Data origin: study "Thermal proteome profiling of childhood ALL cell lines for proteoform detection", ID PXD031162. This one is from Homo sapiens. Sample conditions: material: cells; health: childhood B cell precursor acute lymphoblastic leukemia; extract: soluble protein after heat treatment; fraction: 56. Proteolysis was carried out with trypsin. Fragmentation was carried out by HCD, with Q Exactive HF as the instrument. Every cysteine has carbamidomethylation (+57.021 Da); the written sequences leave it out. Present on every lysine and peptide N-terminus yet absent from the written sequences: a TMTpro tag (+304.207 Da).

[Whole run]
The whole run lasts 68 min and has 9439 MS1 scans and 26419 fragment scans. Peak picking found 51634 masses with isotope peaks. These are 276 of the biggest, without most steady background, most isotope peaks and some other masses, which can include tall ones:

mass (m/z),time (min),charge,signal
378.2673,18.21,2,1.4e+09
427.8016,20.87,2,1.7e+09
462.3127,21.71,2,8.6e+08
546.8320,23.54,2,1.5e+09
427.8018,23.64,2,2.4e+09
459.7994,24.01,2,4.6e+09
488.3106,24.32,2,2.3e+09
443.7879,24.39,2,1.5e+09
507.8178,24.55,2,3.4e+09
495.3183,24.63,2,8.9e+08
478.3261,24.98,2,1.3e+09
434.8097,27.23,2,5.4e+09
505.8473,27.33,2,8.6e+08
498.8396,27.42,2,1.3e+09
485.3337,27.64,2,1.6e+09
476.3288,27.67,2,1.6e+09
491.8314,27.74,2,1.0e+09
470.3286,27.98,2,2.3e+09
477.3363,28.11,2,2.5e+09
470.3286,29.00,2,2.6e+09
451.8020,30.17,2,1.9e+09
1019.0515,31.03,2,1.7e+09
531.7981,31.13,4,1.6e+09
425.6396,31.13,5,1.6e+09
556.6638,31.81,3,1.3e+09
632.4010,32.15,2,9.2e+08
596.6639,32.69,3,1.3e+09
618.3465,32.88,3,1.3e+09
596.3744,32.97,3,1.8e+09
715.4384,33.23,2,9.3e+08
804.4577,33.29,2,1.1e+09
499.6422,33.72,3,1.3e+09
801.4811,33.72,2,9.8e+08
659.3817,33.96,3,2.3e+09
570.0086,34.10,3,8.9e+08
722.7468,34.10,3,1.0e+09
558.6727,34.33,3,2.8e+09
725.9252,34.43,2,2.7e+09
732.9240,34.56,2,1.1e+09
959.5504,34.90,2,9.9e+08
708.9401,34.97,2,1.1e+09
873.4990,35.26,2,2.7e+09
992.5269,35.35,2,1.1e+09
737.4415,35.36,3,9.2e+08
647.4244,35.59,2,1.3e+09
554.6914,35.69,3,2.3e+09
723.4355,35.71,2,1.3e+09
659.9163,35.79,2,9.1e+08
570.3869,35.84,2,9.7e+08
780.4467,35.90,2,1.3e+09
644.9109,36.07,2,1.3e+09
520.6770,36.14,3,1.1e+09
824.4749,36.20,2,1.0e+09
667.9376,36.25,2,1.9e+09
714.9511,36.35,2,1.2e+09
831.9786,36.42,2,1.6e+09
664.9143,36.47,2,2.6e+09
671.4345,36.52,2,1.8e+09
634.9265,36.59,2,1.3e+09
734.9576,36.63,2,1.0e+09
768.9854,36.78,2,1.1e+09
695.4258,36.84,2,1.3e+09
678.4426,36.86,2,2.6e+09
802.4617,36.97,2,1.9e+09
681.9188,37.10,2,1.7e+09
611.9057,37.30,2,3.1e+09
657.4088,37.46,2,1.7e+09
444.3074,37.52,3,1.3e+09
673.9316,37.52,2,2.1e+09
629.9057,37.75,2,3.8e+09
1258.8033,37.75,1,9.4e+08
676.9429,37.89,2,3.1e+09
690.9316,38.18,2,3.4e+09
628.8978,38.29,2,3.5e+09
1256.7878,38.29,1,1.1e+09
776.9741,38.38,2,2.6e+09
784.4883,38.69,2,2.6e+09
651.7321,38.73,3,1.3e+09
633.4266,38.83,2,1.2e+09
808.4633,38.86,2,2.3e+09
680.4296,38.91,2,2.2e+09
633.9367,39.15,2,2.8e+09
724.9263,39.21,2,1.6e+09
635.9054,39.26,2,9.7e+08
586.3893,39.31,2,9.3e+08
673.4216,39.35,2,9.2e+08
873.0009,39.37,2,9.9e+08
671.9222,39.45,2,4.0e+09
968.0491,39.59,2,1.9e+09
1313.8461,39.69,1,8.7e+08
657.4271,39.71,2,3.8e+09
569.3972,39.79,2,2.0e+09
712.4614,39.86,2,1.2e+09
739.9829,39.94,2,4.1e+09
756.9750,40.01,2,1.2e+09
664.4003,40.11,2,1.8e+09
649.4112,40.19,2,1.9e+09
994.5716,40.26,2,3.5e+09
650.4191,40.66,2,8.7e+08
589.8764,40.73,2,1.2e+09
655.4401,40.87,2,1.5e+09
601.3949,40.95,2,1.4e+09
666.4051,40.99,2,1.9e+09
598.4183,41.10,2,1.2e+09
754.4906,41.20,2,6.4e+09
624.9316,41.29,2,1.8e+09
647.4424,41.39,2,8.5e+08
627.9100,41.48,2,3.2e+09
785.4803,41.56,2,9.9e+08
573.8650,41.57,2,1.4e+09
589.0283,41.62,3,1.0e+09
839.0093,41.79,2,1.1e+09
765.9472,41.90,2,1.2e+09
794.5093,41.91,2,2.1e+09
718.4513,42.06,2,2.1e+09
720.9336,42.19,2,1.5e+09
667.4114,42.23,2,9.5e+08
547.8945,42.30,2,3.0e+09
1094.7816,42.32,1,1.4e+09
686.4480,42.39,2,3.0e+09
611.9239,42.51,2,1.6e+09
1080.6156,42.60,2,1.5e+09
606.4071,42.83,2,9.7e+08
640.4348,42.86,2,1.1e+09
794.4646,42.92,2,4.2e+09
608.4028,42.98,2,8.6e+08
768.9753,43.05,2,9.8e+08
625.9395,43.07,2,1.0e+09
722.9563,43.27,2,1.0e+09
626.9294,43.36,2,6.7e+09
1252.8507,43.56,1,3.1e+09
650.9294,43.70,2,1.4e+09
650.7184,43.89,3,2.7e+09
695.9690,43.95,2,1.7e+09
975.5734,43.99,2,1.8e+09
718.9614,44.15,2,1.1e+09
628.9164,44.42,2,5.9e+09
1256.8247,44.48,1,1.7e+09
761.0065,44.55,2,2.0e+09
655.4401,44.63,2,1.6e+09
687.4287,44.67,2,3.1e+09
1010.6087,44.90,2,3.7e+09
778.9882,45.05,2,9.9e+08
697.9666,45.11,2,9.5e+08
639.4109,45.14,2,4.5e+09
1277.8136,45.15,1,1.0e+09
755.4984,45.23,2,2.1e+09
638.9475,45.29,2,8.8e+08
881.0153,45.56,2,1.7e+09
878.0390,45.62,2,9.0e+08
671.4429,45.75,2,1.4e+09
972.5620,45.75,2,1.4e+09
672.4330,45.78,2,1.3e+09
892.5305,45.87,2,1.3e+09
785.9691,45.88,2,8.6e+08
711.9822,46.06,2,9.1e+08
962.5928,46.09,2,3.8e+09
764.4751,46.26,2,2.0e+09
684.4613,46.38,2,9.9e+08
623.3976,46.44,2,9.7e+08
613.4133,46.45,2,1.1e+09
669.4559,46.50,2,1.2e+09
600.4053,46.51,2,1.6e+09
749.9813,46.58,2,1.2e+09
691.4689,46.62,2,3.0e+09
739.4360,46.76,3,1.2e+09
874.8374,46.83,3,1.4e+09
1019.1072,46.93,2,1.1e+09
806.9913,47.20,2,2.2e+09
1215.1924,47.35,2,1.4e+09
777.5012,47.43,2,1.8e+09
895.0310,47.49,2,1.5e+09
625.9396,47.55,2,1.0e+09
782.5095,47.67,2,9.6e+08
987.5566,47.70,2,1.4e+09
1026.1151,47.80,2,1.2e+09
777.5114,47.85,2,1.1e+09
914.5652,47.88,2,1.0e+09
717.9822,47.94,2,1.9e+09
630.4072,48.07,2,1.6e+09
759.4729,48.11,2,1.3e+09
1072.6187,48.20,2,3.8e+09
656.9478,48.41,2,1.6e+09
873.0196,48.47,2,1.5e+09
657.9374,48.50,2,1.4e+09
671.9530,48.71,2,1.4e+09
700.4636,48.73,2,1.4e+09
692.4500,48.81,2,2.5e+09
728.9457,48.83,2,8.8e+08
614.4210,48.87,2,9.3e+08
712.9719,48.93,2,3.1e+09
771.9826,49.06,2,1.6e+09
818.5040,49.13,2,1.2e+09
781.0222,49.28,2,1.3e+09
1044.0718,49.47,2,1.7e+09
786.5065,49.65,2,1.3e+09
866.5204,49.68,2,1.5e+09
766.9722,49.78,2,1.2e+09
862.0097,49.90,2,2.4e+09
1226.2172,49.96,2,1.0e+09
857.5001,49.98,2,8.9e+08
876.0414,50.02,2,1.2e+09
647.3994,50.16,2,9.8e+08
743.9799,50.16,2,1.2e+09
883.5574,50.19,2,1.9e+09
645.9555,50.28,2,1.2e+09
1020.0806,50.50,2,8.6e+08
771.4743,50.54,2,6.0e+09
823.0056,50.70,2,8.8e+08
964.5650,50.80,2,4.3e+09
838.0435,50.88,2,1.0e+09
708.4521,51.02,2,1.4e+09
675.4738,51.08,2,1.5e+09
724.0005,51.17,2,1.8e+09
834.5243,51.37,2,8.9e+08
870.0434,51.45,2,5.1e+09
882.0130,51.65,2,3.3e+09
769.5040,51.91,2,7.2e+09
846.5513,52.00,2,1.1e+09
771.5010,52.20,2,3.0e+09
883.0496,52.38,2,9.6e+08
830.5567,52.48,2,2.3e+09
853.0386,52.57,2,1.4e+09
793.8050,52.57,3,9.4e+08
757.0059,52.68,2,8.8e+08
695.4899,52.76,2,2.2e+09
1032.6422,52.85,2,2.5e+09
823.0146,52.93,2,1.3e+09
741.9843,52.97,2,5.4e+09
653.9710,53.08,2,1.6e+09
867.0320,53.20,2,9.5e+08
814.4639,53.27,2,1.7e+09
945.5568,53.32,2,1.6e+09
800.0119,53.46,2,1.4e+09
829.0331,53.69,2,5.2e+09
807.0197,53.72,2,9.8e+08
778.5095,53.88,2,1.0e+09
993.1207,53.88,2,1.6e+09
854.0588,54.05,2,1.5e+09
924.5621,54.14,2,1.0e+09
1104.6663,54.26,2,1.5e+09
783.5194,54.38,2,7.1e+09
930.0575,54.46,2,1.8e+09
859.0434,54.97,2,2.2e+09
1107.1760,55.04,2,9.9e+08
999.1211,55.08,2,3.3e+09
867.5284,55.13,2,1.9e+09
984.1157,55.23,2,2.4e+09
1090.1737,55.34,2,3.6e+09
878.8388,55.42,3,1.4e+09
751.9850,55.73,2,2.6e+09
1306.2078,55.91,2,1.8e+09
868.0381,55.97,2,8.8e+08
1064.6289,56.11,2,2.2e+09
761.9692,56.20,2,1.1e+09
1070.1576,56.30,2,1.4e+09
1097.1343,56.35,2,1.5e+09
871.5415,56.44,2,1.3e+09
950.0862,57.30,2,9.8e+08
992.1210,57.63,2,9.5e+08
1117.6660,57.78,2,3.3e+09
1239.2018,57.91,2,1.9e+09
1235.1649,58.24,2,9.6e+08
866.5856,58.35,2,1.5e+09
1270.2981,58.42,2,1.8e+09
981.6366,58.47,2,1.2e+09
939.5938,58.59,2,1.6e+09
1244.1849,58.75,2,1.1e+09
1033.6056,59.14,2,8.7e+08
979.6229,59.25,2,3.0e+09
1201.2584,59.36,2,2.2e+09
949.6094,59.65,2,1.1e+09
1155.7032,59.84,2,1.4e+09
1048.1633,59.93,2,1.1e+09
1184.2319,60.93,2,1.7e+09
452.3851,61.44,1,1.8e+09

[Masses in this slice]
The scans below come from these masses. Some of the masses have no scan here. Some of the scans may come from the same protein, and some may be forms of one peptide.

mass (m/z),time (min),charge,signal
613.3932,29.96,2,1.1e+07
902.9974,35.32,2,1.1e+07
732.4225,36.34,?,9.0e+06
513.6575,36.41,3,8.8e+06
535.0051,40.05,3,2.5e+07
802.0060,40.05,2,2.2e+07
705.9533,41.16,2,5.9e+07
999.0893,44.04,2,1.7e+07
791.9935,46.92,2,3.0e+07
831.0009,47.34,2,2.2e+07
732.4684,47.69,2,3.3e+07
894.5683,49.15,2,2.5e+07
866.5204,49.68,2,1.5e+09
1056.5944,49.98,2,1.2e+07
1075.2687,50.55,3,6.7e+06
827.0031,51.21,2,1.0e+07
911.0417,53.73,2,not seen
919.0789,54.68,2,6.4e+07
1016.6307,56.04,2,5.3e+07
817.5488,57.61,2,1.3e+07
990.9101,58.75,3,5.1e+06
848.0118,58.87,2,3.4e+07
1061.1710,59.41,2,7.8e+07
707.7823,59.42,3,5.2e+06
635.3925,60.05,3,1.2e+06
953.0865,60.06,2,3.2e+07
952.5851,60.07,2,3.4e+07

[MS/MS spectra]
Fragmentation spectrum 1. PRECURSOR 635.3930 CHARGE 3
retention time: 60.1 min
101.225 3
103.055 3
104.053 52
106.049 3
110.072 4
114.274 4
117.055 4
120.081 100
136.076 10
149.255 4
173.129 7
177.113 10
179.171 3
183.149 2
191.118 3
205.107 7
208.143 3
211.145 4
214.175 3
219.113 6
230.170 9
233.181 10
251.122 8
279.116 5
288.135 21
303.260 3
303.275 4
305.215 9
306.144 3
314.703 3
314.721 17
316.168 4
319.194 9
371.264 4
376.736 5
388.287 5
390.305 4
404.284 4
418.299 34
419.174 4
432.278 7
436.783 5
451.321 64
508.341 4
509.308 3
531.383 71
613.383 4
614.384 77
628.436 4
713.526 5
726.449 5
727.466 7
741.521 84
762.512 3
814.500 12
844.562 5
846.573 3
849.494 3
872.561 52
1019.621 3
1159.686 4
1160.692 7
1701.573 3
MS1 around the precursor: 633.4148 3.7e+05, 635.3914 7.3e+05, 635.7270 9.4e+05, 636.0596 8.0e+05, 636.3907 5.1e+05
Proposed peptide: ILPIMFASLYK (firm)
From: Serine/threonine-protein phosphatase 2A 56 kDa regulatory subunit alpha isoform (PPP2R5A, Q15172)
Ion assignments: 104.053: imm(M), 120.081: imm(F), 136.076: imm(Y), 183.149: internal LP-CO, 191.118: internal FA-CO, 211.145: internal LP, 219.113: internal FA, 251.122: internal MF-CO, 279.116: internal MF, 288.135: internal FAS-H2O, 305.215: whole tag, 306.144: internal FAS, 390.305: a(1), 418.299: b(1), 451.321: y(1), 531.383: b(2), 614.384: y(2), 628.436: b(3), 713.526: a(4), 727.466: y(3), 741.521: b(4), 814.500: y(4), 844.562: a(5), 872.561: b(5), 1019.621: b(6), 1159.686: b(8)-H2O

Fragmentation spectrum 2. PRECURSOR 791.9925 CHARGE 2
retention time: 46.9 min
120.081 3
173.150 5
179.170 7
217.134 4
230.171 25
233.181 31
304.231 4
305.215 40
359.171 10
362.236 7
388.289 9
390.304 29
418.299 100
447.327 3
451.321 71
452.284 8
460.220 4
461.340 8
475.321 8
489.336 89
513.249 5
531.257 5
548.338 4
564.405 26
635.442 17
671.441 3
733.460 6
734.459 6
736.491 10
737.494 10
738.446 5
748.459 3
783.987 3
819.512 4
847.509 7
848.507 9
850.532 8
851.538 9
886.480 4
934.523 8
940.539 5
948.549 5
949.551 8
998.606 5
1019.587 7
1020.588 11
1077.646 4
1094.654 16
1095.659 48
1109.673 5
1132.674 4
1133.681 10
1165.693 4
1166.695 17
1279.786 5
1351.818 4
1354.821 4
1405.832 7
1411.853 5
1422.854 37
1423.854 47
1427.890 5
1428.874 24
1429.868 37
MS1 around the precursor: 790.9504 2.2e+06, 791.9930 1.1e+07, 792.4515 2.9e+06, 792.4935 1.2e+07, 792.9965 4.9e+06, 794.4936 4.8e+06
Proposed peptide: LAPFNTALK (firm)
From: Aminoacyl tRNA synthase complex-interacting multifunctional protein 2 (AIMP2, Q13155)
Ion assignments: 120.081: imm(F), 305.215: whole tag, 359.171: internal PFN, 390.304: a(1), 418.299: b(1), 451.321: y(1), 460.220: internal PFNT, 461.340: a(2), 489.336: b(2), 531.257: internal PFNTA, 564.405: y(2), 635.442: y(3), 733.460: b(4), 736.491: y(4), 819.512: a(5), 847.509: b(5), 850.532: y(5), 948.549: b(6), 1019.587: b(7), 1094.654: y(7), 1132.674: b(8), 1165.693: y(8)

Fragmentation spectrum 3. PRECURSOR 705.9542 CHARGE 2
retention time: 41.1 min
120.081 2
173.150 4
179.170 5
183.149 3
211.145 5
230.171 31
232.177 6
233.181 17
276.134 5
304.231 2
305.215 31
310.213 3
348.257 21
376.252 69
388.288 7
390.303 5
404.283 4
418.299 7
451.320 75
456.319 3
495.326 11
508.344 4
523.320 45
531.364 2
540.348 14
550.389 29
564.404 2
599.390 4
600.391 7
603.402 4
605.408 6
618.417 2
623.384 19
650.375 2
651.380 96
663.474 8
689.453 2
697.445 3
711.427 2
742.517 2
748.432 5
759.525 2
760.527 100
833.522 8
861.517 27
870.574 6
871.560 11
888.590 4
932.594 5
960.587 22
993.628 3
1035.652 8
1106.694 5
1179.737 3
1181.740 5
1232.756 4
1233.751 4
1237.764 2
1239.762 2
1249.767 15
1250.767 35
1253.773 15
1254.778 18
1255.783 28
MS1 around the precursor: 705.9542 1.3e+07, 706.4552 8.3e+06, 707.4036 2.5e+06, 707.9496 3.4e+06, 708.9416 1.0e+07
Proposed peptide: AFQPLVK (firm)
From: Deoxyribonuclease-2-alpha (DNASE2, O00115)
Ion assignments: 120.081: imm(F), 183.149: internal PL-CO, 211.145: internal PL, 276.134: internal FQ, 305.215: whole tag, 310.213: internal PLV, 348.257: a(1), 376.252: b(1), 451.320: y(1), 495.326: a(2), 523.320: b(2), 550.389: y(2), 623.384: a(3), 651.380: b(3), 663.474: y(3), 697.445: precursor-NH3 2+, 742.517: y(4)-H2O, 748.432: b(4), 760.527: y(4), 833.522: a(5), 861.517: b(5), 871.560: y(5)-NH3, 888.590: y(5), 932.594: a(6), 960.587: b(6), 1035.652: y(6)

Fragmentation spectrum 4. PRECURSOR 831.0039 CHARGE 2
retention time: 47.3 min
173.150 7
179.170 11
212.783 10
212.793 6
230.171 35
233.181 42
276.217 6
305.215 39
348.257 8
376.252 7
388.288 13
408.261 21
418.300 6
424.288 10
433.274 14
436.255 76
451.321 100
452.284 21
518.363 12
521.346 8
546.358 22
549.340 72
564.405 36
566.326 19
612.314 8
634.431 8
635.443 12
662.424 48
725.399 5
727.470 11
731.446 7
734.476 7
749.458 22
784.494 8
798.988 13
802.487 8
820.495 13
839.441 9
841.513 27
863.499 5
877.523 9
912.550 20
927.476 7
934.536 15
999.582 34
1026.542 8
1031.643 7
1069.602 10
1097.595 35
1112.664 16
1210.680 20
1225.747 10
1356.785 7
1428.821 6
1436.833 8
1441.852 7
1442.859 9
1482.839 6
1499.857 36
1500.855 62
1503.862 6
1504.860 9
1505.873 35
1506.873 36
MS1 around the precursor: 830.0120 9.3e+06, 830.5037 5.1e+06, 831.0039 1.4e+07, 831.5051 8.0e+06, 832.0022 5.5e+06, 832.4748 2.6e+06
Proposed peptide: MLISAGGYIK (firm)
From: Apoptotic protease-activating factor 1 (APAF1, O14727)
Ion assignments: 305.215: whole tag, 408.261: a(1), 436.255: b(1), 451.321: y(1), 521.346: a(2), 549.340: b(2), 564.405: y(2), 634.431: a(3), 662.424: b(3), 727.470: y(3), 731.446: b(4)-H2O, 749.458: b(4), 784.494: y(4), 802.487: b(5)-H2O, 820.495: b(5), 841.513: y(5), 877.523: b(6), 912.550: y(6), 934.536: b(7), 999.582: y(7), 1069.602: a(8), 1097.595: b(8), 1112.664: y(8), 1210.680: b(9), 1225.747: y(9)

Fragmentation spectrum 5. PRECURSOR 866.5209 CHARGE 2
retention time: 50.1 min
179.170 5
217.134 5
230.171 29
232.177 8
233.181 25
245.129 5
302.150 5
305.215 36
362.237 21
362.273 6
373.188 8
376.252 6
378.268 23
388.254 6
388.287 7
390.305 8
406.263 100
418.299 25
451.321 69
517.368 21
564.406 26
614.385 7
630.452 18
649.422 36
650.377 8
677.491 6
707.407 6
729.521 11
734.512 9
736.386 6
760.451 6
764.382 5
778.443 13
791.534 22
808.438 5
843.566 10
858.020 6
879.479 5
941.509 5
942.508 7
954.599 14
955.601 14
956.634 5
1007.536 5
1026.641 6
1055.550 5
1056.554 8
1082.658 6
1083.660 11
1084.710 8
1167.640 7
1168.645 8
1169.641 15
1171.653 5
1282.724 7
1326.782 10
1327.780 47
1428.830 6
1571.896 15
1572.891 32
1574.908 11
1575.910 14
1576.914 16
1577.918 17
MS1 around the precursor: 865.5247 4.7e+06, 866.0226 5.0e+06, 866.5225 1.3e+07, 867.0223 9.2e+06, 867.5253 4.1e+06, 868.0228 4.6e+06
Proposed peptide: TPFGAYGGLLK (firm)
From: 3-ketoacyl-CoA thiolase, mitochondrial (ACAA2, P42765)
Ion assignments: 302.150: internal PFG, 305.215: whole tag, 373.188: internal PFGA, 378.268: a(1), 406.263: b(1), 451.321: y(1), 564.406: y(2), 677.491: y(3), 707.407: b(4), 734.512: y(4), 778.443: b(5), 791.534: y(5), 941.509: b(6), 954.599: y(6), 955.601: y(6) iso1, 1055.550: b(8), 1082.658: y(8), 1168.645: b(9), 1326.782: y(10)
Likely interfering peptide: LVIVNLQPTK/2 at m/z 867.06, with 517.368: b(2), 630.452: b(3), 649.422: y(3), 729.521: b(4), 843.566: b(5), 1084.710: b(7)

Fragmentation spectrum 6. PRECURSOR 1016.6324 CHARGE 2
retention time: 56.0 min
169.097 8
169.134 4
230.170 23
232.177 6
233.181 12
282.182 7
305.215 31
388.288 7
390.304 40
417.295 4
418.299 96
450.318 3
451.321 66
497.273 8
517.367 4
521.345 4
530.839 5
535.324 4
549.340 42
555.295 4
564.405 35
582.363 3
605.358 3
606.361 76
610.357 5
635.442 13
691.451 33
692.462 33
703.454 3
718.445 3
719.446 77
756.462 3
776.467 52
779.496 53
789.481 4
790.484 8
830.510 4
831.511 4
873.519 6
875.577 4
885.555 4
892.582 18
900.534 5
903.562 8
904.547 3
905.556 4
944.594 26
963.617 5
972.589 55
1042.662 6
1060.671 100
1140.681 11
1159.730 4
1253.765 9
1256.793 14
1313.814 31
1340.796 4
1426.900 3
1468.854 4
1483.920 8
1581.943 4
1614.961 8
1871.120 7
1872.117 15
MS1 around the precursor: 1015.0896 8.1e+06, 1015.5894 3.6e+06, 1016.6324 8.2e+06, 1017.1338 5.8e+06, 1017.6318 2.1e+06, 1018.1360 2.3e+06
Proposed peptide: IMGIGPVPAISGALK (firm)
From: 3-ketoacyl-CoA thiolase, mitochondrial (ACAA2, P42765)
Ion assignments: 169.097: internal PA, 282.182: internal PAI, 305.215: whole tag, 390.304: a(1), 418.299: b(1), 451.321: y(1), 497.273: internal PAISGA, 521.345: a(2), 530.839: y(8) 2+, 549.340: b(2), 564.405: y(2), 606.361: b(3), 635.442: y(3), 691.451: a(4), 692.462: y(4), 719.446: b(4), 776.467: b(5), 779.496: y(5), 873.519: b(6), 892.582: y(6), 944.594: a(7), 963.617: y(7), 972.589: b(7), 1042.662: y(8)-H2O, 1060.671: y(8), 1140.681: b(9), 1159.730: y(9), 1253.765: b(10), 1256.793: y(10), 1313.814: y(11), 1340.796: b(11), 1426.900: y(12), 1468.854: b(13), 1483.920: y(13), 1581.943: b(14), 1614.961: y(14)

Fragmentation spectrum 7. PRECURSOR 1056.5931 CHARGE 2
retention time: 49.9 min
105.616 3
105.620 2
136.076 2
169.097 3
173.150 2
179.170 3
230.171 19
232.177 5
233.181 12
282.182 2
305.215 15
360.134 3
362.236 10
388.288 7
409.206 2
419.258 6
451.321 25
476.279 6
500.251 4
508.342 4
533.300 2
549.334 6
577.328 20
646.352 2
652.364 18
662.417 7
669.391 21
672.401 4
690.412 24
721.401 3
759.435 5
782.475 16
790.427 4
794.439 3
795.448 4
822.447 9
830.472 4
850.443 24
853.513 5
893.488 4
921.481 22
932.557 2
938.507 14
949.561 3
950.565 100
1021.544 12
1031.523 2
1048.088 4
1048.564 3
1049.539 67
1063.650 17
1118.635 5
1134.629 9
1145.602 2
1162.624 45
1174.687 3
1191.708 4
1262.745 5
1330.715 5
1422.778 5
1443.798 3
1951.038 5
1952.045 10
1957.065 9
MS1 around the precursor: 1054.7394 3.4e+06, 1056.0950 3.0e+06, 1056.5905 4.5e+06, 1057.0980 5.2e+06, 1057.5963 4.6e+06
Proposed peptide: GGGTLCAQLPALW(+31.99)K (good)
From: Deoxyribonuclease-2-alpha (DNASE2, O00115)
Ion assignments: 169.097: internal PA, 282.182: internal LPA, 305.215: whole tag, 360.134: internal CAQ, 362.236: b(1), 419.258: b(2), 451.321: y(1), 476.279: b(3), 500.251: internal PALW(+31.99), 549.334: a(4), 577.328: b(4), 652.364: y(2)-NH3, 662.417: a(5), 669.391: y(2), 672.401: b(5)-H2O, 690.412: b(5), 782.475: y(3), 822.447: a(6), 850.443: b(6), 853.513: y(4), 893.488: a(7), 921.481: b(7), 950.565: y(5), 1021.544: a(8), 1031.523: b(8)-H2O, 1048.088: precursor-NH3 2+, 1049.539: b(8), 1063.650: y(6), 1134.629: a(9), 1145.602: b(9)-NH3, 1162.624: b(9), 1174.687: y(7)-NH3, 1191.708: y(7), 1262.745: y(8), 1330.715: b(11), 1422.778: y(9), 1443.798: b(12)

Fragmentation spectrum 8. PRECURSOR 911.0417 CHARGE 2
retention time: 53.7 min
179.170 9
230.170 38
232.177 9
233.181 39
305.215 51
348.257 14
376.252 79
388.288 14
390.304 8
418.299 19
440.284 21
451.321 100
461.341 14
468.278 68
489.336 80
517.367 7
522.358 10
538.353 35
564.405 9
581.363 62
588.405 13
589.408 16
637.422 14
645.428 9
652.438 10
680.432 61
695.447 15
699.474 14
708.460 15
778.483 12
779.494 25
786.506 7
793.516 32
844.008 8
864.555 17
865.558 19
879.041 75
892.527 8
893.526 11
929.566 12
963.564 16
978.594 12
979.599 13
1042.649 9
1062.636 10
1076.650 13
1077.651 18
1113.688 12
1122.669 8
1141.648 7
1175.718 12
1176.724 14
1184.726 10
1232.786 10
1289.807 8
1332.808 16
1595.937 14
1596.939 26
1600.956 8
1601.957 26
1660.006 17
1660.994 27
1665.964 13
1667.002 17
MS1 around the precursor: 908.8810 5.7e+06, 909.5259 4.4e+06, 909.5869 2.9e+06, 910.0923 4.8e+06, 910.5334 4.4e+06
Proposed peptide: YLVLANM(+15.99)LMK selected as M+1 (good)
From: COP9 signalosome complex subunit 2 (COPS2, P61201)
Ion assignments: 305.215: whole tag, 440.284: a(1), 451.321: y(1), 468.278: b(1), 581.363: b(2), 652.438: a(3), 680.432: b(3), 695.447: y(3), 778.483: y(4)-CH4SO, 793.516: b(4), 864.555: b(5), 865.558: b(5) iso1, 892.527: y(5)-CH4SO, 893.526: y(5)-CH4SO iso1, 963.564: y(6)-CH4SO, 978.594: b(6), 979.599: b(6) iso1, 1076.650: y(7)-CH4SO, 1077.651: y(7)-CH4SO iso1, 1175.718: y(8)-CH4SO, 1176.724: y(8)-CH4SO iso1

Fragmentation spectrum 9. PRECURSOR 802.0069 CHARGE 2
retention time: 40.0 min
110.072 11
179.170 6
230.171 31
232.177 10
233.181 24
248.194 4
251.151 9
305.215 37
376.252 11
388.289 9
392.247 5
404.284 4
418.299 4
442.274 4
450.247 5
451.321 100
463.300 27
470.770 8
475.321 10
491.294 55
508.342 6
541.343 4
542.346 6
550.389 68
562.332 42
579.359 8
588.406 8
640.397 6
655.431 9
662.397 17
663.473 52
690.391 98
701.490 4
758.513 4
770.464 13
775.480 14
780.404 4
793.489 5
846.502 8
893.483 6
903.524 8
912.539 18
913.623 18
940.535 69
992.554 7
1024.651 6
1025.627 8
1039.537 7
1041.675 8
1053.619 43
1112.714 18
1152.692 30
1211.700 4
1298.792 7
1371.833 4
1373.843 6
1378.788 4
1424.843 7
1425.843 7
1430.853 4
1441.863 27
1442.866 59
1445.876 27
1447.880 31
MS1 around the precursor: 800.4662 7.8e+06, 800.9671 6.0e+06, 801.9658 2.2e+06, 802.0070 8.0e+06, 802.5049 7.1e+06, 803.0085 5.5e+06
Proposed peptide: WAQIHLVK (good)
From: Lysosomal alpha-mannosidase (MAN2B1, O00754)
Ion assignments: 110.072: imm(H), 251.151: internal IH, 305.215: whole tag, 450.247: internal AQIH, 451.321: y(1), 463.300: a(1), 470.770: b(5) 2+, 491.294: b(1), 550.389: y(2), 562.332: b(2), 662.397: a(3), 663.473: y(3), 690.391: b(3), 793.489: precursor-NH3 2+, 912.539: a(5), 913.623: y(5), 940.535: b(5), 1024.651: y(6)-NH3, 1025.627: a(6), 1041.675: y(6), 1053.619: b(6), 1112.714: y(7), 1152.692: b(7)

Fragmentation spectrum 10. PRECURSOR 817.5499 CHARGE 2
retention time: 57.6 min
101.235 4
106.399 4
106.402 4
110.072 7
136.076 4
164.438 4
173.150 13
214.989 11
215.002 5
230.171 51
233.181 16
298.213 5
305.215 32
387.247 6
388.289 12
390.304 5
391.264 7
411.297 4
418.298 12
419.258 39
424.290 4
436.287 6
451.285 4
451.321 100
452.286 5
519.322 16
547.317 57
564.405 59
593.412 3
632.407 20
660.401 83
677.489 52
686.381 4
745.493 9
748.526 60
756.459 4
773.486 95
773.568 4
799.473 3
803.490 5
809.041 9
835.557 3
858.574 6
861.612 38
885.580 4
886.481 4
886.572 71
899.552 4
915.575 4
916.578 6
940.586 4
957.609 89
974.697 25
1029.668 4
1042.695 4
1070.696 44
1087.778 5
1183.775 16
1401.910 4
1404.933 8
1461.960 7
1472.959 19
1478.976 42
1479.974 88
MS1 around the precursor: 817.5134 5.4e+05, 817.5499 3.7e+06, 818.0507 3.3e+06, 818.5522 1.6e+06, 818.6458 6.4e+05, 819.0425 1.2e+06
Proposed peptide: NQLLLALLK (firm)
From: Phosphatidylinositol 3,4,5-trisphosphate-dependent Rac exchanger 1 protein (PREX1, Q8TCU6)
Ion assignments: 298.213: internal LLA, 305.215: whole tag, 391.264: a(1), 411.297: internal LLLA, 419.258: b(1), 451.321: y(1), 519.322: a(2), 547.317: b(2), 564.405: y(2), 632.407: a(3), 660.401: b(3), 677.489: y(3), 745.493: a(4), 748.526: y(4), 756.459: b(4)-NH3, 773.486: b(4), 809.041: precursor-NH3 2+, 858.574: a(5), 861.612: y(5), 886.572: b(5), 940.586: b(6)-NH3, 957.609: b(6), 974.697: y(6), 1042.695: a(7), 1070.696: b(7), 1087.778: y(7), 1183.775: b(8)

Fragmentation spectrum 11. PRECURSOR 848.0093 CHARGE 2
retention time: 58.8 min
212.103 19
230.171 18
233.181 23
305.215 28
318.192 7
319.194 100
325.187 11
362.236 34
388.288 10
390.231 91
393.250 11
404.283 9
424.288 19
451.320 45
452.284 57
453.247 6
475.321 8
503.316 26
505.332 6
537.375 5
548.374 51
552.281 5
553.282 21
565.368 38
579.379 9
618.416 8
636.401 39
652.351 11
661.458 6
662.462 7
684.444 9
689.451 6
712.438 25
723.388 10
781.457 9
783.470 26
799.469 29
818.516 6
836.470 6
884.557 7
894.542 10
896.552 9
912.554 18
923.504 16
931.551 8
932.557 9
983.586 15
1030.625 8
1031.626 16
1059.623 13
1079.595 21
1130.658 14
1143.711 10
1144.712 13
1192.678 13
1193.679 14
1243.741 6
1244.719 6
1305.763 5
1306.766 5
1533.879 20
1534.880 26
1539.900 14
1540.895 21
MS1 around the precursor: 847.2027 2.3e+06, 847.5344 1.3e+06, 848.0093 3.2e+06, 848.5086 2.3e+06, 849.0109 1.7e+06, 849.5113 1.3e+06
Proposed peptide: FLFSLFGQK (firm)
From: Aminoacyl tRNA synthase complex-interacting multifunctional protein 2 (AIMP2, Q13155)
Ion assignments: 305.215: whole tag, 424.288: a(1), 451.320: y(1), 452.284: b(1), 537.375: a(2), 565.368: b(2), 579.379: y(2), 636.401: y(3), 684.444: a(3), 712.438: b(3), 781.457: b(4)-H2O, 783.470: y(4), 799.469: b(4), 884.557: a(5), 894.542: b(5)-H2O, 896.552: y(5), 912.554: b(5), 983.586: y(6), 1031.626: a(6), 1059.623: b(6), 1130.658: y(7), 1243.741: y(8)
Likely interfering peptide: VTIAQGGVLPNIQAVLLPK/3 at m/z 847.20, with 505.332: b(2), 548.374: y(2), 618.416: b(3), 661.458: y(3), 689.451: b(4), 931.551: b(7), 1030.625: b(8), 1143.711: b(9)

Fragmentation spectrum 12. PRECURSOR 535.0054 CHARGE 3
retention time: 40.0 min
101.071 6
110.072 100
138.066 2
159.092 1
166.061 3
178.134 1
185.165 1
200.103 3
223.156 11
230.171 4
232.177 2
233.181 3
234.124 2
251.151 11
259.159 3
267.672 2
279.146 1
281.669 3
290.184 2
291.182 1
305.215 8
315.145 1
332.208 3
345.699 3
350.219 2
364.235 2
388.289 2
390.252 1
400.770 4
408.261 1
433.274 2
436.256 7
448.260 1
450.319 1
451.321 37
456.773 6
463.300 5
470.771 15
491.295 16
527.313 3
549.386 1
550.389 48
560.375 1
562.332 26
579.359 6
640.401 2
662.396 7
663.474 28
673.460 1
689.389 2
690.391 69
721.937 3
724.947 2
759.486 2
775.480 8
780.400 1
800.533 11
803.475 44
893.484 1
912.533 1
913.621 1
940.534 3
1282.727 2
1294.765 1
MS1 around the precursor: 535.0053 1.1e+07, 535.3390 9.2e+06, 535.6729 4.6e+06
The same neutral mass as scan 9, at another charge and at about the same time. Shared peaks include that scan's b(2), b(3), b(5), b(5) 2+, y(1), y(2), y(3) and y(5).
Proposed peptide: WAQIHLVK (firm)
From: Lysosomal alpha-mannosidase (MAN2B1, O00754)
Ion assignments: 101.071: imm(Q), 110.072: imm(H), 159.092: imm(W), 200.103: internal AQ, 223.156: internal IH-CO, 251.151: internal IH, 305.215: whole tag, 350.219: internal HLV, 364.235: internal IHL, 400.770: y(4) 2+, 451.321: y(1), 463.300: a(1), 470.771: b(5) 2+, 491.295: b(1), 527.313: b(6) 2+, 550.389: y(2), 562.332: b(2), 662.396: a(3), 663.474: y(3), 690.391: b(3), 775.480: a(4), 800.533: y(4), 803.475: b(4), 912.533: a(5), 913.621: y(5), 940.534: b(5)

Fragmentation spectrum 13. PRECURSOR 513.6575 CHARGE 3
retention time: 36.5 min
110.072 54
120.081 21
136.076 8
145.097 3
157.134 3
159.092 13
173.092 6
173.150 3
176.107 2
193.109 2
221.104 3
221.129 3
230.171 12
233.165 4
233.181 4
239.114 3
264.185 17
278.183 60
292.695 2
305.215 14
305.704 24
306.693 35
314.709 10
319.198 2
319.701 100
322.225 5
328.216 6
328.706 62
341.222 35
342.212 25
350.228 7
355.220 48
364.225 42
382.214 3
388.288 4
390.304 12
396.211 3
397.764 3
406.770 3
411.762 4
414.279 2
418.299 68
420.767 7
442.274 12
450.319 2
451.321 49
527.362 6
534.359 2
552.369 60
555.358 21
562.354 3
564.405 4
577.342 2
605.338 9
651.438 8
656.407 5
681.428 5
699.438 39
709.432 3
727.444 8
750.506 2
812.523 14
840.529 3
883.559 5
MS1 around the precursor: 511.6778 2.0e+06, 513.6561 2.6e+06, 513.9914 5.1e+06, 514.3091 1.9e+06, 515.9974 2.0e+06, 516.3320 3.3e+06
Proposed peptide: LHTALFTK (firm)
From: Phosphatidylinositol 3,4,5-trisphosphate-dependent Rac exchanger 1 protein (PREX1, Q8TCU6)
Ion assignments: 110.072: imm(H), 120.081: imm(F), 145.097: internal TA-CO, 173.092: internal TA, 221.104: internal HT-H2O, 239.114: internal HT, 278.183: b(2) 2+, 305.215: whole tag, 319.701: b(3)-H2O 2+, 328.706: b(3) 2+, 355.220: b(4)-H2O 2+, 364.225: b(4) 2+, 390.304: a(1), 411.762: b(5)-H2O 2+, 418.299: b(1), 420.767: b(5) 2+, 451.321: y(1), 527.362: a(2), 534.359: y(2)-H2O, 552.369: y(2), 555.358: b(2), 656.407: b(3), 681.428: y(3)-H2O, 699.438: y(3), 709.432: b(4)-H2O, 727.444: b(4), 812.523: y(4), 840.529: b(5), 883.559: y(5)

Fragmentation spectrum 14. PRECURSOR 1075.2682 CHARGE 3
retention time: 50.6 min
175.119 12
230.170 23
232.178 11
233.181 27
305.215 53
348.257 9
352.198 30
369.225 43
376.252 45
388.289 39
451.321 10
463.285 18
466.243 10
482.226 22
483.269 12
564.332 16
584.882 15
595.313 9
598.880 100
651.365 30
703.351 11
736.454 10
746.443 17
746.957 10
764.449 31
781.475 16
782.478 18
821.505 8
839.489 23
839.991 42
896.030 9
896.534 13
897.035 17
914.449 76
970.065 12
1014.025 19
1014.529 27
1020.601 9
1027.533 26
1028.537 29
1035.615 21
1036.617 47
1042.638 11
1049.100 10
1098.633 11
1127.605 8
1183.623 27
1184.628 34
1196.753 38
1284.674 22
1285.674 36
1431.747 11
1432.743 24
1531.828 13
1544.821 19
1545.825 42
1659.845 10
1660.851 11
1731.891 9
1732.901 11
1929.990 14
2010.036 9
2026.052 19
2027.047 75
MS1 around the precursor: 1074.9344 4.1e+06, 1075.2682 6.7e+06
Proposed peptide: ASTSLKPPTADLFTGVLPNGYNPPR selected as M+2 (firm)
From: Lysosomal alpha-mannosidase (MAN2B1, O00754)
Ion assignments: 175.119: y(1), 305.215: whole tag, 348.257: a(1), 352.198: y(3)-NH3, 369.225: y(3), 376.252: b(1), 463.285: b(2), 466.243: y(4)-NH3, 482.226: internal PPTAD, 483.269: y(4), 564.332: b(3), 595.313: internal PPTADL, 598.880: b(6) 2+, 651.365: b(4), 703.351: y(6), 736.454: a(5), 764.449: b(5), 839.489: b(11) 2+, 839.991: b(11) 2+ iso1, 896.030: b(12) 2+, 896.534: b(12) 2+ iso1, 897.035: b(12) 2+ iso2, 914.449: y(8), 1027.533: y(9), 1028.537: y(9) iso1, 1183.623: y(11), 1184.628: y(11) iso1, 1196.753: b(6), 1284.674: y(12), 1285.674: y(12) iso1, 1431.747: y(13), 1432.743: y(13) iso1, 1544.821: y(14), 1545.825: y(14) iso1, 1659.845: y(15), 1660.851: y(15) iso1, 2026.052: y(19), 2027.047: y(19) iso1

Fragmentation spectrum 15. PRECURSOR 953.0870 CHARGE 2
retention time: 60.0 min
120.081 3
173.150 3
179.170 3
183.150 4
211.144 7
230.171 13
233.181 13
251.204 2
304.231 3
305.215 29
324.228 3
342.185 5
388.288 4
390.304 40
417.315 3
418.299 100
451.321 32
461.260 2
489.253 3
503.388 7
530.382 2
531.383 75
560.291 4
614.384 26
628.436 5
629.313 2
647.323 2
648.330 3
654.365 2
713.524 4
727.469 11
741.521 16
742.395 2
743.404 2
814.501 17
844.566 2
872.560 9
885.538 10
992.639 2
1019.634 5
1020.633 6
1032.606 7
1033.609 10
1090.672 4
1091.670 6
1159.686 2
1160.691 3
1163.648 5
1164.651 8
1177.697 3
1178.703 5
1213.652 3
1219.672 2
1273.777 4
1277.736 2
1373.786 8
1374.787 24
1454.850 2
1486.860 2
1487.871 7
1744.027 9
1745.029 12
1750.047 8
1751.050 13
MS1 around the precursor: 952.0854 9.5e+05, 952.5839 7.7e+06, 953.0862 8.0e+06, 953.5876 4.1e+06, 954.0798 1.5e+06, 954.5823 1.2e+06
Proposed peptide: ILPIMFASLYK selected as M+1 (firm)
From: Serine/threonine-protein phosphatase 2A 56 kDa regulatory subunit alpha isoform (PPP2R5A, Q15172)
Ion assignments: 120.081: imm(F), 183.150: internal LP-CO, 211.144: internal LP, 305.215: whole tag, 324.228: internal LPI, 342.185: internal PIM, 390.304: a(1), 418.299: b(1), 451.321: y(1), 489.253: internal PIMF, 503.388: a(2), 531.383: b(2), 560.291: internal PIMFA, 614.384: y(2), 628.436: b(3), 647.323: internal PIMFAS, 648.330: internal PIMFAS iso1, 713.524: a(4), 727.469: y(3), 741.521: b(4), 814.501: y(4), 844.566: a(5), 872.560: b(5), 885.538: y(5), 1019.634: b(6), 1020.633: b(6) iso1, 1032.606: y(6), 1033.609: y(6) iso1, 1090.672: b(7), 1091.670: b(7) iso1, 1159.686: b(8)-H2O, 1160.691: b(8)-H2O iso1, 1163.648: y(7), 1164.651: y(7) iso1, 1177.697: b(8), 1178.703: b(8) iso1, 1373.786: y(9), 1374.787: y(9) iso1, 1486.860: y(10), 1487.871: y(10) iso1

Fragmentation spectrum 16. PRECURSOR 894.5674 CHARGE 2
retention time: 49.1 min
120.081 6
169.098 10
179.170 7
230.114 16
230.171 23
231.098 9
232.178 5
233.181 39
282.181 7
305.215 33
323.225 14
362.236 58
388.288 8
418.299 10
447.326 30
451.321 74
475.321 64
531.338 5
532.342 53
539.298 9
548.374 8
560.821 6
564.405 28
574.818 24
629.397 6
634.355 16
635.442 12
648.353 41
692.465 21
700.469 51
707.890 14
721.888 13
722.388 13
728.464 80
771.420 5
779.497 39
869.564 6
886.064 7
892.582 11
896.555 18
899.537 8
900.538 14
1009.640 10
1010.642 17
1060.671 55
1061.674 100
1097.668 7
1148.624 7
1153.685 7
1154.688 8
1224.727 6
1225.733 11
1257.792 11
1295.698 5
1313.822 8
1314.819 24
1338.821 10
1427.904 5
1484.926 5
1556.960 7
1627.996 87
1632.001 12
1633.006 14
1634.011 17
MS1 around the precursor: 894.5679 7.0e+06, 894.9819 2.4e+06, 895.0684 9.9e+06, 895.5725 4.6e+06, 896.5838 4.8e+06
Compared with scan 6, the neutral mass is about 244.13 Da lighter. Shared peaks include that scan's y(1), y(2), y(3), y(4), y(5), y(6), y(8) and y(11). Shifted by that mass: that scan's b(3) to 362.236 (b(1) here), b(4) to 475.321 (b(2) here), b(5) to 532.342 (b(3) here), b(6) to 629.397 (b(4) here), b(7) to 728.464 (b(5) here).
Proposed peptide: GIGPVPAISGALK (firm)
From: 3-ketoacyl-CoA thiolase, mitochondrial (ACAA2, P42765)
Ion assignments: 169.098: internal PA, 282.181: internal PAI, 305.215: whole tag, 362.236: b(1), 447.326: a(2), 451.321: y(1), 475.321: b(2), 532.342: b(3), 564.405: y(2), 629.397: b(4), 635.442: y(3), 692.465: y(4), 700.469: a(5), 728.464: b(5), 779.497: y(5), 892.582: y(6), 896.555: b(7), 1009.640: b(8), 1060.671: y(8), 1153.685: b(10), 1154.688: b(10) iso1, 1224.727: b(11), 1313.822: y(11)

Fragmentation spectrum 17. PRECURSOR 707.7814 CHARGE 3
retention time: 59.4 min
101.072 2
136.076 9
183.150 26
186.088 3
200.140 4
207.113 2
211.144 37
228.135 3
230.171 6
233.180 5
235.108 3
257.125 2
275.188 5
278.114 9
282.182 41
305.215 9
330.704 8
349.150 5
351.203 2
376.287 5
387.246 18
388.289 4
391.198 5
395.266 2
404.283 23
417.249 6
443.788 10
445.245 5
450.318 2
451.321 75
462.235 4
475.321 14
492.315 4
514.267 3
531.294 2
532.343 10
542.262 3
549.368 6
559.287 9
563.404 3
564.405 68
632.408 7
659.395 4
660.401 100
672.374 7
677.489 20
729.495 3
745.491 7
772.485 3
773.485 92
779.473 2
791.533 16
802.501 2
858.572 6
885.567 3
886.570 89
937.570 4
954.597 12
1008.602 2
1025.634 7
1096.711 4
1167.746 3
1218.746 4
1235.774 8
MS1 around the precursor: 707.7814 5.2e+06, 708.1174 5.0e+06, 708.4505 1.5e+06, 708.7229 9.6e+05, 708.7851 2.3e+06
Proposed peptide: VAGQLLPLAYNLLK (firm)
From: Putative histone PARylation factor 1-like (A8MVJ9) (or a close relative)
Ion assignments: 101.072: imm(Q), 136.076: imm(Y), 183.150: internal LP-CO, 186.088: internal GQ, 200.140: internal NL-CO, 207.113: internal AY-CO, 211.144: internal LP, 228.135: internal NL, 235.108: internal AY, 257.125: internal AGQ, 278.114: internal YN, 282.182: internal PLA, 305.215: whole tag, 349.150: internal AYN, 376.287: a(1), 391.198: internal YNL, 395.266: internal LPLA, 404.283: b(1), 445.245: internal PLAY, 451.321: y(1), 462.235: internal LAYN, 475.321: b(2), 532.343: b(3), 559.287: internal PLAYN, 564.405: y(2), 632.408: a(4), 660.401: b(4), 672.374: internal PLAYNL, 677.489: y(3), 745.491: a(5), 773.485: b(5), 791.533: y(4), 858.572: a(6), 886.570: b(6), 937.570: y(5)-NH3, 954.597: y(5), 1008.602: y(6)-NH3, 1025.634: y(6), 1096.711: b(8), 1167.746: b(9), 1218.746: y(8)-NH3, 1235.774: y(8)

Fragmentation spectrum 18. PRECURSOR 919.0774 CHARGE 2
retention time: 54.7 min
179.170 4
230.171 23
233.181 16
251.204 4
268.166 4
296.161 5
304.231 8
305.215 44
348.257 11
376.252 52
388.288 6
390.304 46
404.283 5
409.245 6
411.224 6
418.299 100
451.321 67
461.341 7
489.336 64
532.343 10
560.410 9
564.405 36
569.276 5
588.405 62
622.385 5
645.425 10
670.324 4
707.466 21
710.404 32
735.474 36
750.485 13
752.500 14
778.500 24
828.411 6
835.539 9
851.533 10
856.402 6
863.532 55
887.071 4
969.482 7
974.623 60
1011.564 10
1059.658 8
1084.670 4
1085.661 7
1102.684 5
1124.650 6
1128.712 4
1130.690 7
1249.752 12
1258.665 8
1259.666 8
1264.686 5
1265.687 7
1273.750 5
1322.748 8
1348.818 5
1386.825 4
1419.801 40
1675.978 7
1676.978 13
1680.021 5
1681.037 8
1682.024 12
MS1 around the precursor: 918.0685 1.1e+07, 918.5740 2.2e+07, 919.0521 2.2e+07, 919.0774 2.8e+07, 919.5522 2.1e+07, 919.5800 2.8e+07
Proposed peptide: ALVFQPVAE(+14.02)LK (good)
From: ATP-dependent 6-phosphofructokinase, muscle type (PFKM, P08237)
Ion assignments: 268.166: internal PVA, 305.215: whole tag, 348.257: a(1), 376.252: b(1), 411.224: internal PVAE(+14.02), 451.321: y(1), 461.341: a(2), 489.336: b(2), 560.410: a(3), 564.405: y(2), 588.405: b(3), 707.466: y(3), 735.474: b(4), 778.500: y(4), 835.539: a(5), 863.532: b(5), 974.623: y(6), 1059.658: b(7), 1084.670: y(7)-H2O, 1085.661: y(7)-NH3, 1102.684: y(7), 1130.690: b(8), 1249.752: y(8), 1273.750: b(9), 1348.818: y(9), 1386.825: b(10)

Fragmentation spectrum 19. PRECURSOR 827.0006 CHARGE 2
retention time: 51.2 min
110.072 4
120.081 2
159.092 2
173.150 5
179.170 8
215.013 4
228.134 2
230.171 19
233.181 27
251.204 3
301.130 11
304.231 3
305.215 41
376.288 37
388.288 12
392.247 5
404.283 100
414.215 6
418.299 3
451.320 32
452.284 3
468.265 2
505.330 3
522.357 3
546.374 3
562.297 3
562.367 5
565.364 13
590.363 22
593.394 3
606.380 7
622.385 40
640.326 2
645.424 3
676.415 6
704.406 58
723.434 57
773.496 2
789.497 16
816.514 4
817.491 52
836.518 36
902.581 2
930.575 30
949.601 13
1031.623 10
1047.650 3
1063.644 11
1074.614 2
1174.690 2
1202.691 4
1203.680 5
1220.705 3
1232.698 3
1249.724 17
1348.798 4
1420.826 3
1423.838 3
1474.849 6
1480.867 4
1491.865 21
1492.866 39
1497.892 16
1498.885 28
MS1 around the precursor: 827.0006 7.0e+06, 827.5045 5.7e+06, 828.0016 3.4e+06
Proposed peptide: VWNIITGNK (firm)
From: Apoptotic protease-activating factor 1 (APAF1, O14727)
Ion assignments: 159.092: imm(W), 228.134: internal NI, 301.130: internal WN, 305.215: whole tag, 376.288: a(1), 404.283: b(1), 414.215: internal WNI, 451.320: y(1), 562.367: a(2), 565.364: y(2), 590.363: b(2), 622.385: y(3), 676.415: a(3), 704.406: b(3), 723.434: y(4), 789.497: a(4), 817.491: b(4), 836.518: y(5), 902.581: a(5), 930.575: b(5), 949.601: y(6), 1031.623: b(6), 1063.644: y(7), 1174.690: a(8), 1202.691: b(8), 1232.698: y(8)-NH3, 1249.724: y(8)

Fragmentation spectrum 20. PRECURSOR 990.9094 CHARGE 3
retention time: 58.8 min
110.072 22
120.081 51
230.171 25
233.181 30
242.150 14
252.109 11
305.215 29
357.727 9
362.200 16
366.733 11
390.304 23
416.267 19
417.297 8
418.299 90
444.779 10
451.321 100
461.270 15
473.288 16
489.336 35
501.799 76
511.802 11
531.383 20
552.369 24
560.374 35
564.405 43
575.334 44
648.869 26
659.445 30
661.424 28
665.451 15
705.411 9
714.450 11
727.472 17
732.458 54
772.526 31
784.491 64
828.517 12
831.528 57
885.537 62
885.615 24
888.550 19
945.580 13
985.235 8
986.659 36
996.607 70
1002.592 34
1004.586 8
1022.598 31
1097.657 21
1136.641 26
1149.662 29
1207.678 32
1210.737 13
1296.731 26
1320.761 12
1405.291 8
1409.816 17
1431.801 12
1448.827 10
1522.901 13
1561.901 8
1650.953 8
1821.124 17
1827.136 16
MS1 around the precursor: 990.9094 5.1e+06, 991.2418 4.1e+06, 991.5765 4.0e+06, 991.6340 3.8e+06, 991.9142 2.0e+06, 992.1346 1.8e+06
Proposed peptide: LAATAVGGGFFLLQLANHTGYIK (firm)
From: FUN14 domain-containing protein 2 (FUNDC2, Q9BWH2)
Ion assignments: 110.072: imm(H), 120.081: imm(F), 242.150: internal LQ, 252.109: internal NH, 305.215: whole tag, 390.304: a(1), 418.299: b(1), 451.321: y(1), 489.336: b(2), 511.802: y(6) 2+, 560.374: b(3), 564.405: y(2), 661.424: b(4), 714.450: b(5)-H2O, 727.472: y(3), 732.458: b(5), 784.491: y(4), 831.528: b(6), 885.537: y(5), 888.550: b(7), 945.580: b(8), 985.235: precursor-NH3 3+, 1002.592: b(9), 1004.586: y(6)-H2O, 1022.598: y(6), 1136.641: y(7), 1149.662: b(10), 1207.678: y(8), 1296.731: b(11), 1320.761: y(9), 1409.816: b(12), 1431.801: y(10)-NH3, 1448.827: y(10), 1522.901: b(13), 1561.901: y(11), 1650.953: b(14)

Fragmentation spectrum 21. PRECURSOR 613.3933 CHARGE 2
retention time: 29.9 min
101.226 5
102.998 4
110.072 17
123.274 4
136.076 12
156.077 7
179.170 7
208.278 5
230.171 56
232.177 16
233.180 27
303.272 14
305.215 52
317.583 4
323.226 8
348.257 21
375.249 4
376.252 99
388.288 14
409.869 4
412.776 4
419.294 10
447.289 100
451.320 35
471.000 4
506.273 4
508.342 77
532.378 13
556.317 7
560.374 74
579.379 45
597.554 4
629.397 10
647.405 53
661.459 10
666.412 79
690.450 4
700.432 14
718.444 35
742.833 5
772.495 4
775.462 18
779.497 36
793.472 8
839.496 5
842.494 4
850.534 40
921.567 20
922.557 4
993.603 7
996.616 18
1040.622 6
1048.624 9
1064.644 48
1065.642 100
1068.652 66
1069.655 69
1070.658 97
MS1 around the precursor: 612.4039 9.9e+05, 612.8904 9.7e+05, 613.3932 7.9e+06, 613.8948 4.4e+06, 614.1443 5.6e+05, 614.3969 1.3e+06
Proposed peptide: AALSAGK (firm)
From: 3-ketoacyl-CoA thiolase, mitochondrial (ACAA2, P42765) (or a close relative)
Ion assignments: 305.215: whole tag, 348.257: a(1), 376.252: b(1), 419.294: a(2), 447.289: b(2), 451.320: y(1), 508.342: y(2), 532.378: a(3), 560.374: b(3), 579.379: y(3), 629.397: b(4)-H2O, 647.405: b(4), 666.412: y(4), 690.450: a(5), 700.432: b(5)-H2O, 718.444: b(5), 775.462: b(6), 779.497: y(5), 850.534: y(6)

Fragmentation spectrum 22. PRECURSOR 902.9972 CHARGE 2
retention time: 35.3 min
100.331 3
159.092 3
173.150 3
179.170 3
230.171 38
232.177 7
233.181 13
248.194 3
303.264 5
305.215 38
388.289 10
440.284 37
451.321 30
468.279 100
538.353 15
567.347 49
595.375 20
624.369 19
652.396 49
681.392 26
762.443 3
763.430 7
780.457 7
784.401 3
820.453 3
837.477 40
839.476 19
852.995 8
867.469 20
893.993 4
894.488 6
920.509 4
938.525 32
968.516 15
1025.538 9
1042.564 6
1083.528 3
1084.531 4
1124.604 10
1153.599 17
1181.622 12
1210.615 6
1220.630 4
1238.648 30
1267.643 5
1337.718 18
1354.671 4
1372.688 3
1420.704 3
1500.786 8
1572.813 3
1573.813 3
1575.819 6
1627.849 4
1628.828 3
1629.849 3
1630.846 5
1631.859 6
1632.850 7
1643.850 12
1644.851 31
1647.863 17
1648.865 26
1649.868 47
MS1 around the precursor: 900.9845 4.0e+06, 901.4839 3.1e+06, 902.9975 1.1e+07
Proposed peptide: YVGGWTGQGGSK (firm)
From: ATP-dependent 6-phosphofructokinase, muscle type (PFKM, P08237)
Ion assignments: 159.092: imm(W), 305.215: whole tag, 440.284: a(1), 451.321: y(1), 468.279: b(1), 538.353: y(2), 567.347: b(2), 595.375: y(3), 624.369: b(3), 652.396: y(4), 681.392: b(4), 762.443: y(5)-H2O, 763.430: y(5)-NH3, 780.457: y(5), 820.453: y(6)-NH3, 837.477: y(6), 839.476: a(5), 867.469: b(5), 893.993: precursor-H2O 2+, 894.488: precursor-NH3 2+, 920.509: y(7)-H2O, 938.525: y(7), 968.516: b(6), 1025.538: b(7), 1124.604: y(8), 1153.599: b(8), 1181.622: y(9), 1210.615: b(9), 1220.630: y(10)-H2O, 1238.648: y(10), 1267.643: b(10), 1337.718: y(11), 1354.671: b(11)

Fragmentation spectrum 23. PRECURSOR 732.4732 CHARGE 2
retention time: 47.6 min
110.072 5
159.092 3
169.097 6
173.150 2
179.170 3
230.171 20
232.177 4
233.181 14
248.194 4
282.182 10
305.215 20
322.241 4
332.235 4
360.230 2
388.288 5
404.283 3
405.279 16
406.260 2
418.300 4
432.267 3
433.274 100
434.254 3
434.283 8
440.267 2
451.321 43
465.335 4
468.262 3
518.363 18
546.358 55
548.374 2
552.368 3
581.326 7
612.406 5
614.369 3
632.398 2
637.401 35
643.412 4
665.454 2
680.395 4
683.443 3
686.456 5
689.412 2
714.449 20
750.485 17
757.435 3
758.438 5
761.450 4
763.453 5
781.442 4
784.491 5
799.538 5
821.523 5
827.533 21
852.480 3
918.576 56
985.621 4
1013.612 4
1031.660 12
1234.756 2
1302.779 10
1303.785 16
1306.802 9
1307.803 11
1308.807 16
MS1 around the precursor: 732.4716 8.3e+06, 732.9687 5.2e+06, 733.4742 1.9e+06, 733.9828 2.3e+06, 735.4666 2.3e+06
Proposed peptide: QLPALWK (good)
From: Deoxyribonuclease-2-alpha (DNASE2, O00115)
Ion assignments: 159.092: imm(W), 169.097: internal PA, 282.182: internal LPA, 305.215: whole tag, 405.279: a(1), 433.274: b(1), 451.321: y(1), 468.262: internal PALW, 518.363: a(2), 546.358: b(2), 637.401: y(2), 643.412: b(3), 686.456: a(4), 714.449: b(4), 750.485: y(3), 799.538: a(5), 821.523: y(4), 827.533: b(5), 918.576: y(5), 985.621: a(6), 1013.612: b(6), 1031.660: y(6)

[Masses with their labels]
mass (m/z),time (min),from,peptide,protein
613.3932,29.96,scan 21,AALSAGK,ACAA2 (or a close relative)
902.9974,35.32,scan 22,YVGGWTGQGGSK,PFKM
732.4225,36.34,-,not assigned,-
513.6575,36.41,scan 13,LHTALFTK,PREX1
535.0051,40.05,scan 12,WAQIHLVK,MAN2B1
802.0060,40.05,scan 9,WAQIHLVK,MAN2B1
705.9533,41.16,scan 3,AFQPLVK,DNASE2
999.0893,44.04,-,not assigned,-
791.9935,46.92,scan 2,LAPFNTALK,AIMP2
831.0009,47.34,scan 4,MLISAGGYIK,APAF1
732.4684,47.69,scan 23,QLPALWK,DNASE2
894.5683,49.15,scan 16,GIGPVPAISGALK,ACAA2
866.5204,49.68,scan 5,TPFGAYGGLLK,ACAA2
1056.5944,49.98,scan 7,GGGTLCAQLPALW(+31.99)K,DNASE2
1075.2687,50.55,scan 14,ASTSLKPPTADLFTGVLPNGYNPPR selected as M+2,MAN2B1
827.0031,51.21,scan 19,VWNIITGNK,APAF1
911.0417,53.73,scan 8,YLVLANM(+15.99)LMK selected as M+1,COPS2
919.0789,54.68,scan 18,ALVFQPVAE(+14.02)LK,PFKM
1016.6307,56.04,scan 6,IMGIGPVPAISGALK,ACAA2
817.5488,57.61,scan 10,NQLLLALLK,PREX1
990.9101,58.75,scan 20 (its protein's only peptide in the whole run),LAATAVGGGFFLLQLANHTGYIK,FUNDC2 (rests on one peptide)
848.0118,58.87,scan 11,FLFSLFGQK,AIMP2
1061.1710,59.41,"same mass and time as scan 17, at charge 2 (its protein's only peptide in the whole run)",VAGQLLPLAYNLLK,Putative histone PARylation factor 1-like (A8MVJ9) (or a close relative) (rests on one peptide)
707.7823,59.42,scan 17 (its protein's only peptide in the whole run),VAGQLLPLAYNLLK,Putative histone PARylation factor 1-like (A8MVJ9) (or a close relative) (rests on one peptide)
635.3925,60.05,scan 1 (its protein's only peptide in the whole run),ILPIMFASLYK,PPP2R5A (rests on one peptide)
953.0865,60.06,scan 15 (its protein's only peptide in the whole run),ILPIMFASLYK selected as M+1,PPP2R5A (rests on one peptide)
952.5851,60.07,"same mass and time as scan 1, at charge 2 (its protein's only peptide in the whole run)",ILPIMFASLYK,PPP2R5A (rests on one peptide)

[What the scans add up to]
- Scans 2 and 11: 2 peptides of Aminoacyl tRNA synthase complex-interacting multifunctional protein 2 (AIMP2, Q13155). These scans cover residues 216-224 and 309-317 of its 320 residues.
- Scans 3, 7 and 23: 3 peptides of Deoxyribonuclease-2-alpha (DNASE2, O00115). These scans cover residues 322-342 of its 360 residues.
- Scans 4 and 19: 2 peptides of Apoptotic protease-activating factor 1 (APAF1, O14727). These scans cover residues 1069-1077 and 1191-1200 of its 1248 residues.
- Scans 5, 6, 16 and 21: 4 peptides of 3-ketoacyl-CoA thiolase, mitochondrial (ACAA2, P42765). These scans cover residues 15-25, 39-45 and 291-305 of its 397 residues. 1 of the peptides could also come from a close relative.
- Scans 9, 12 and 14: 2 peptides of Lysosomal alpha-mannosidase (MAN2B1, O00754). These scans cover residues 241-265 and 675-682 of its 1011 residues.
- Scans 10 and 13: 2 peptides of Phosphatidylinositol 3,4,5-trisphosphate-dependent Rac exchanger 1 protein (PREX1, Q8TCU6). These scans cover residues 1305-1313 and 1463-1470 of its 1659 residues.
- Scans 18 and 22: 2 peptides of ATP-dependent 6-phosphofructokinase, muscle type (PFKM, P08237). These scans cover residues 455-466 and 717-727 of its 780 residues.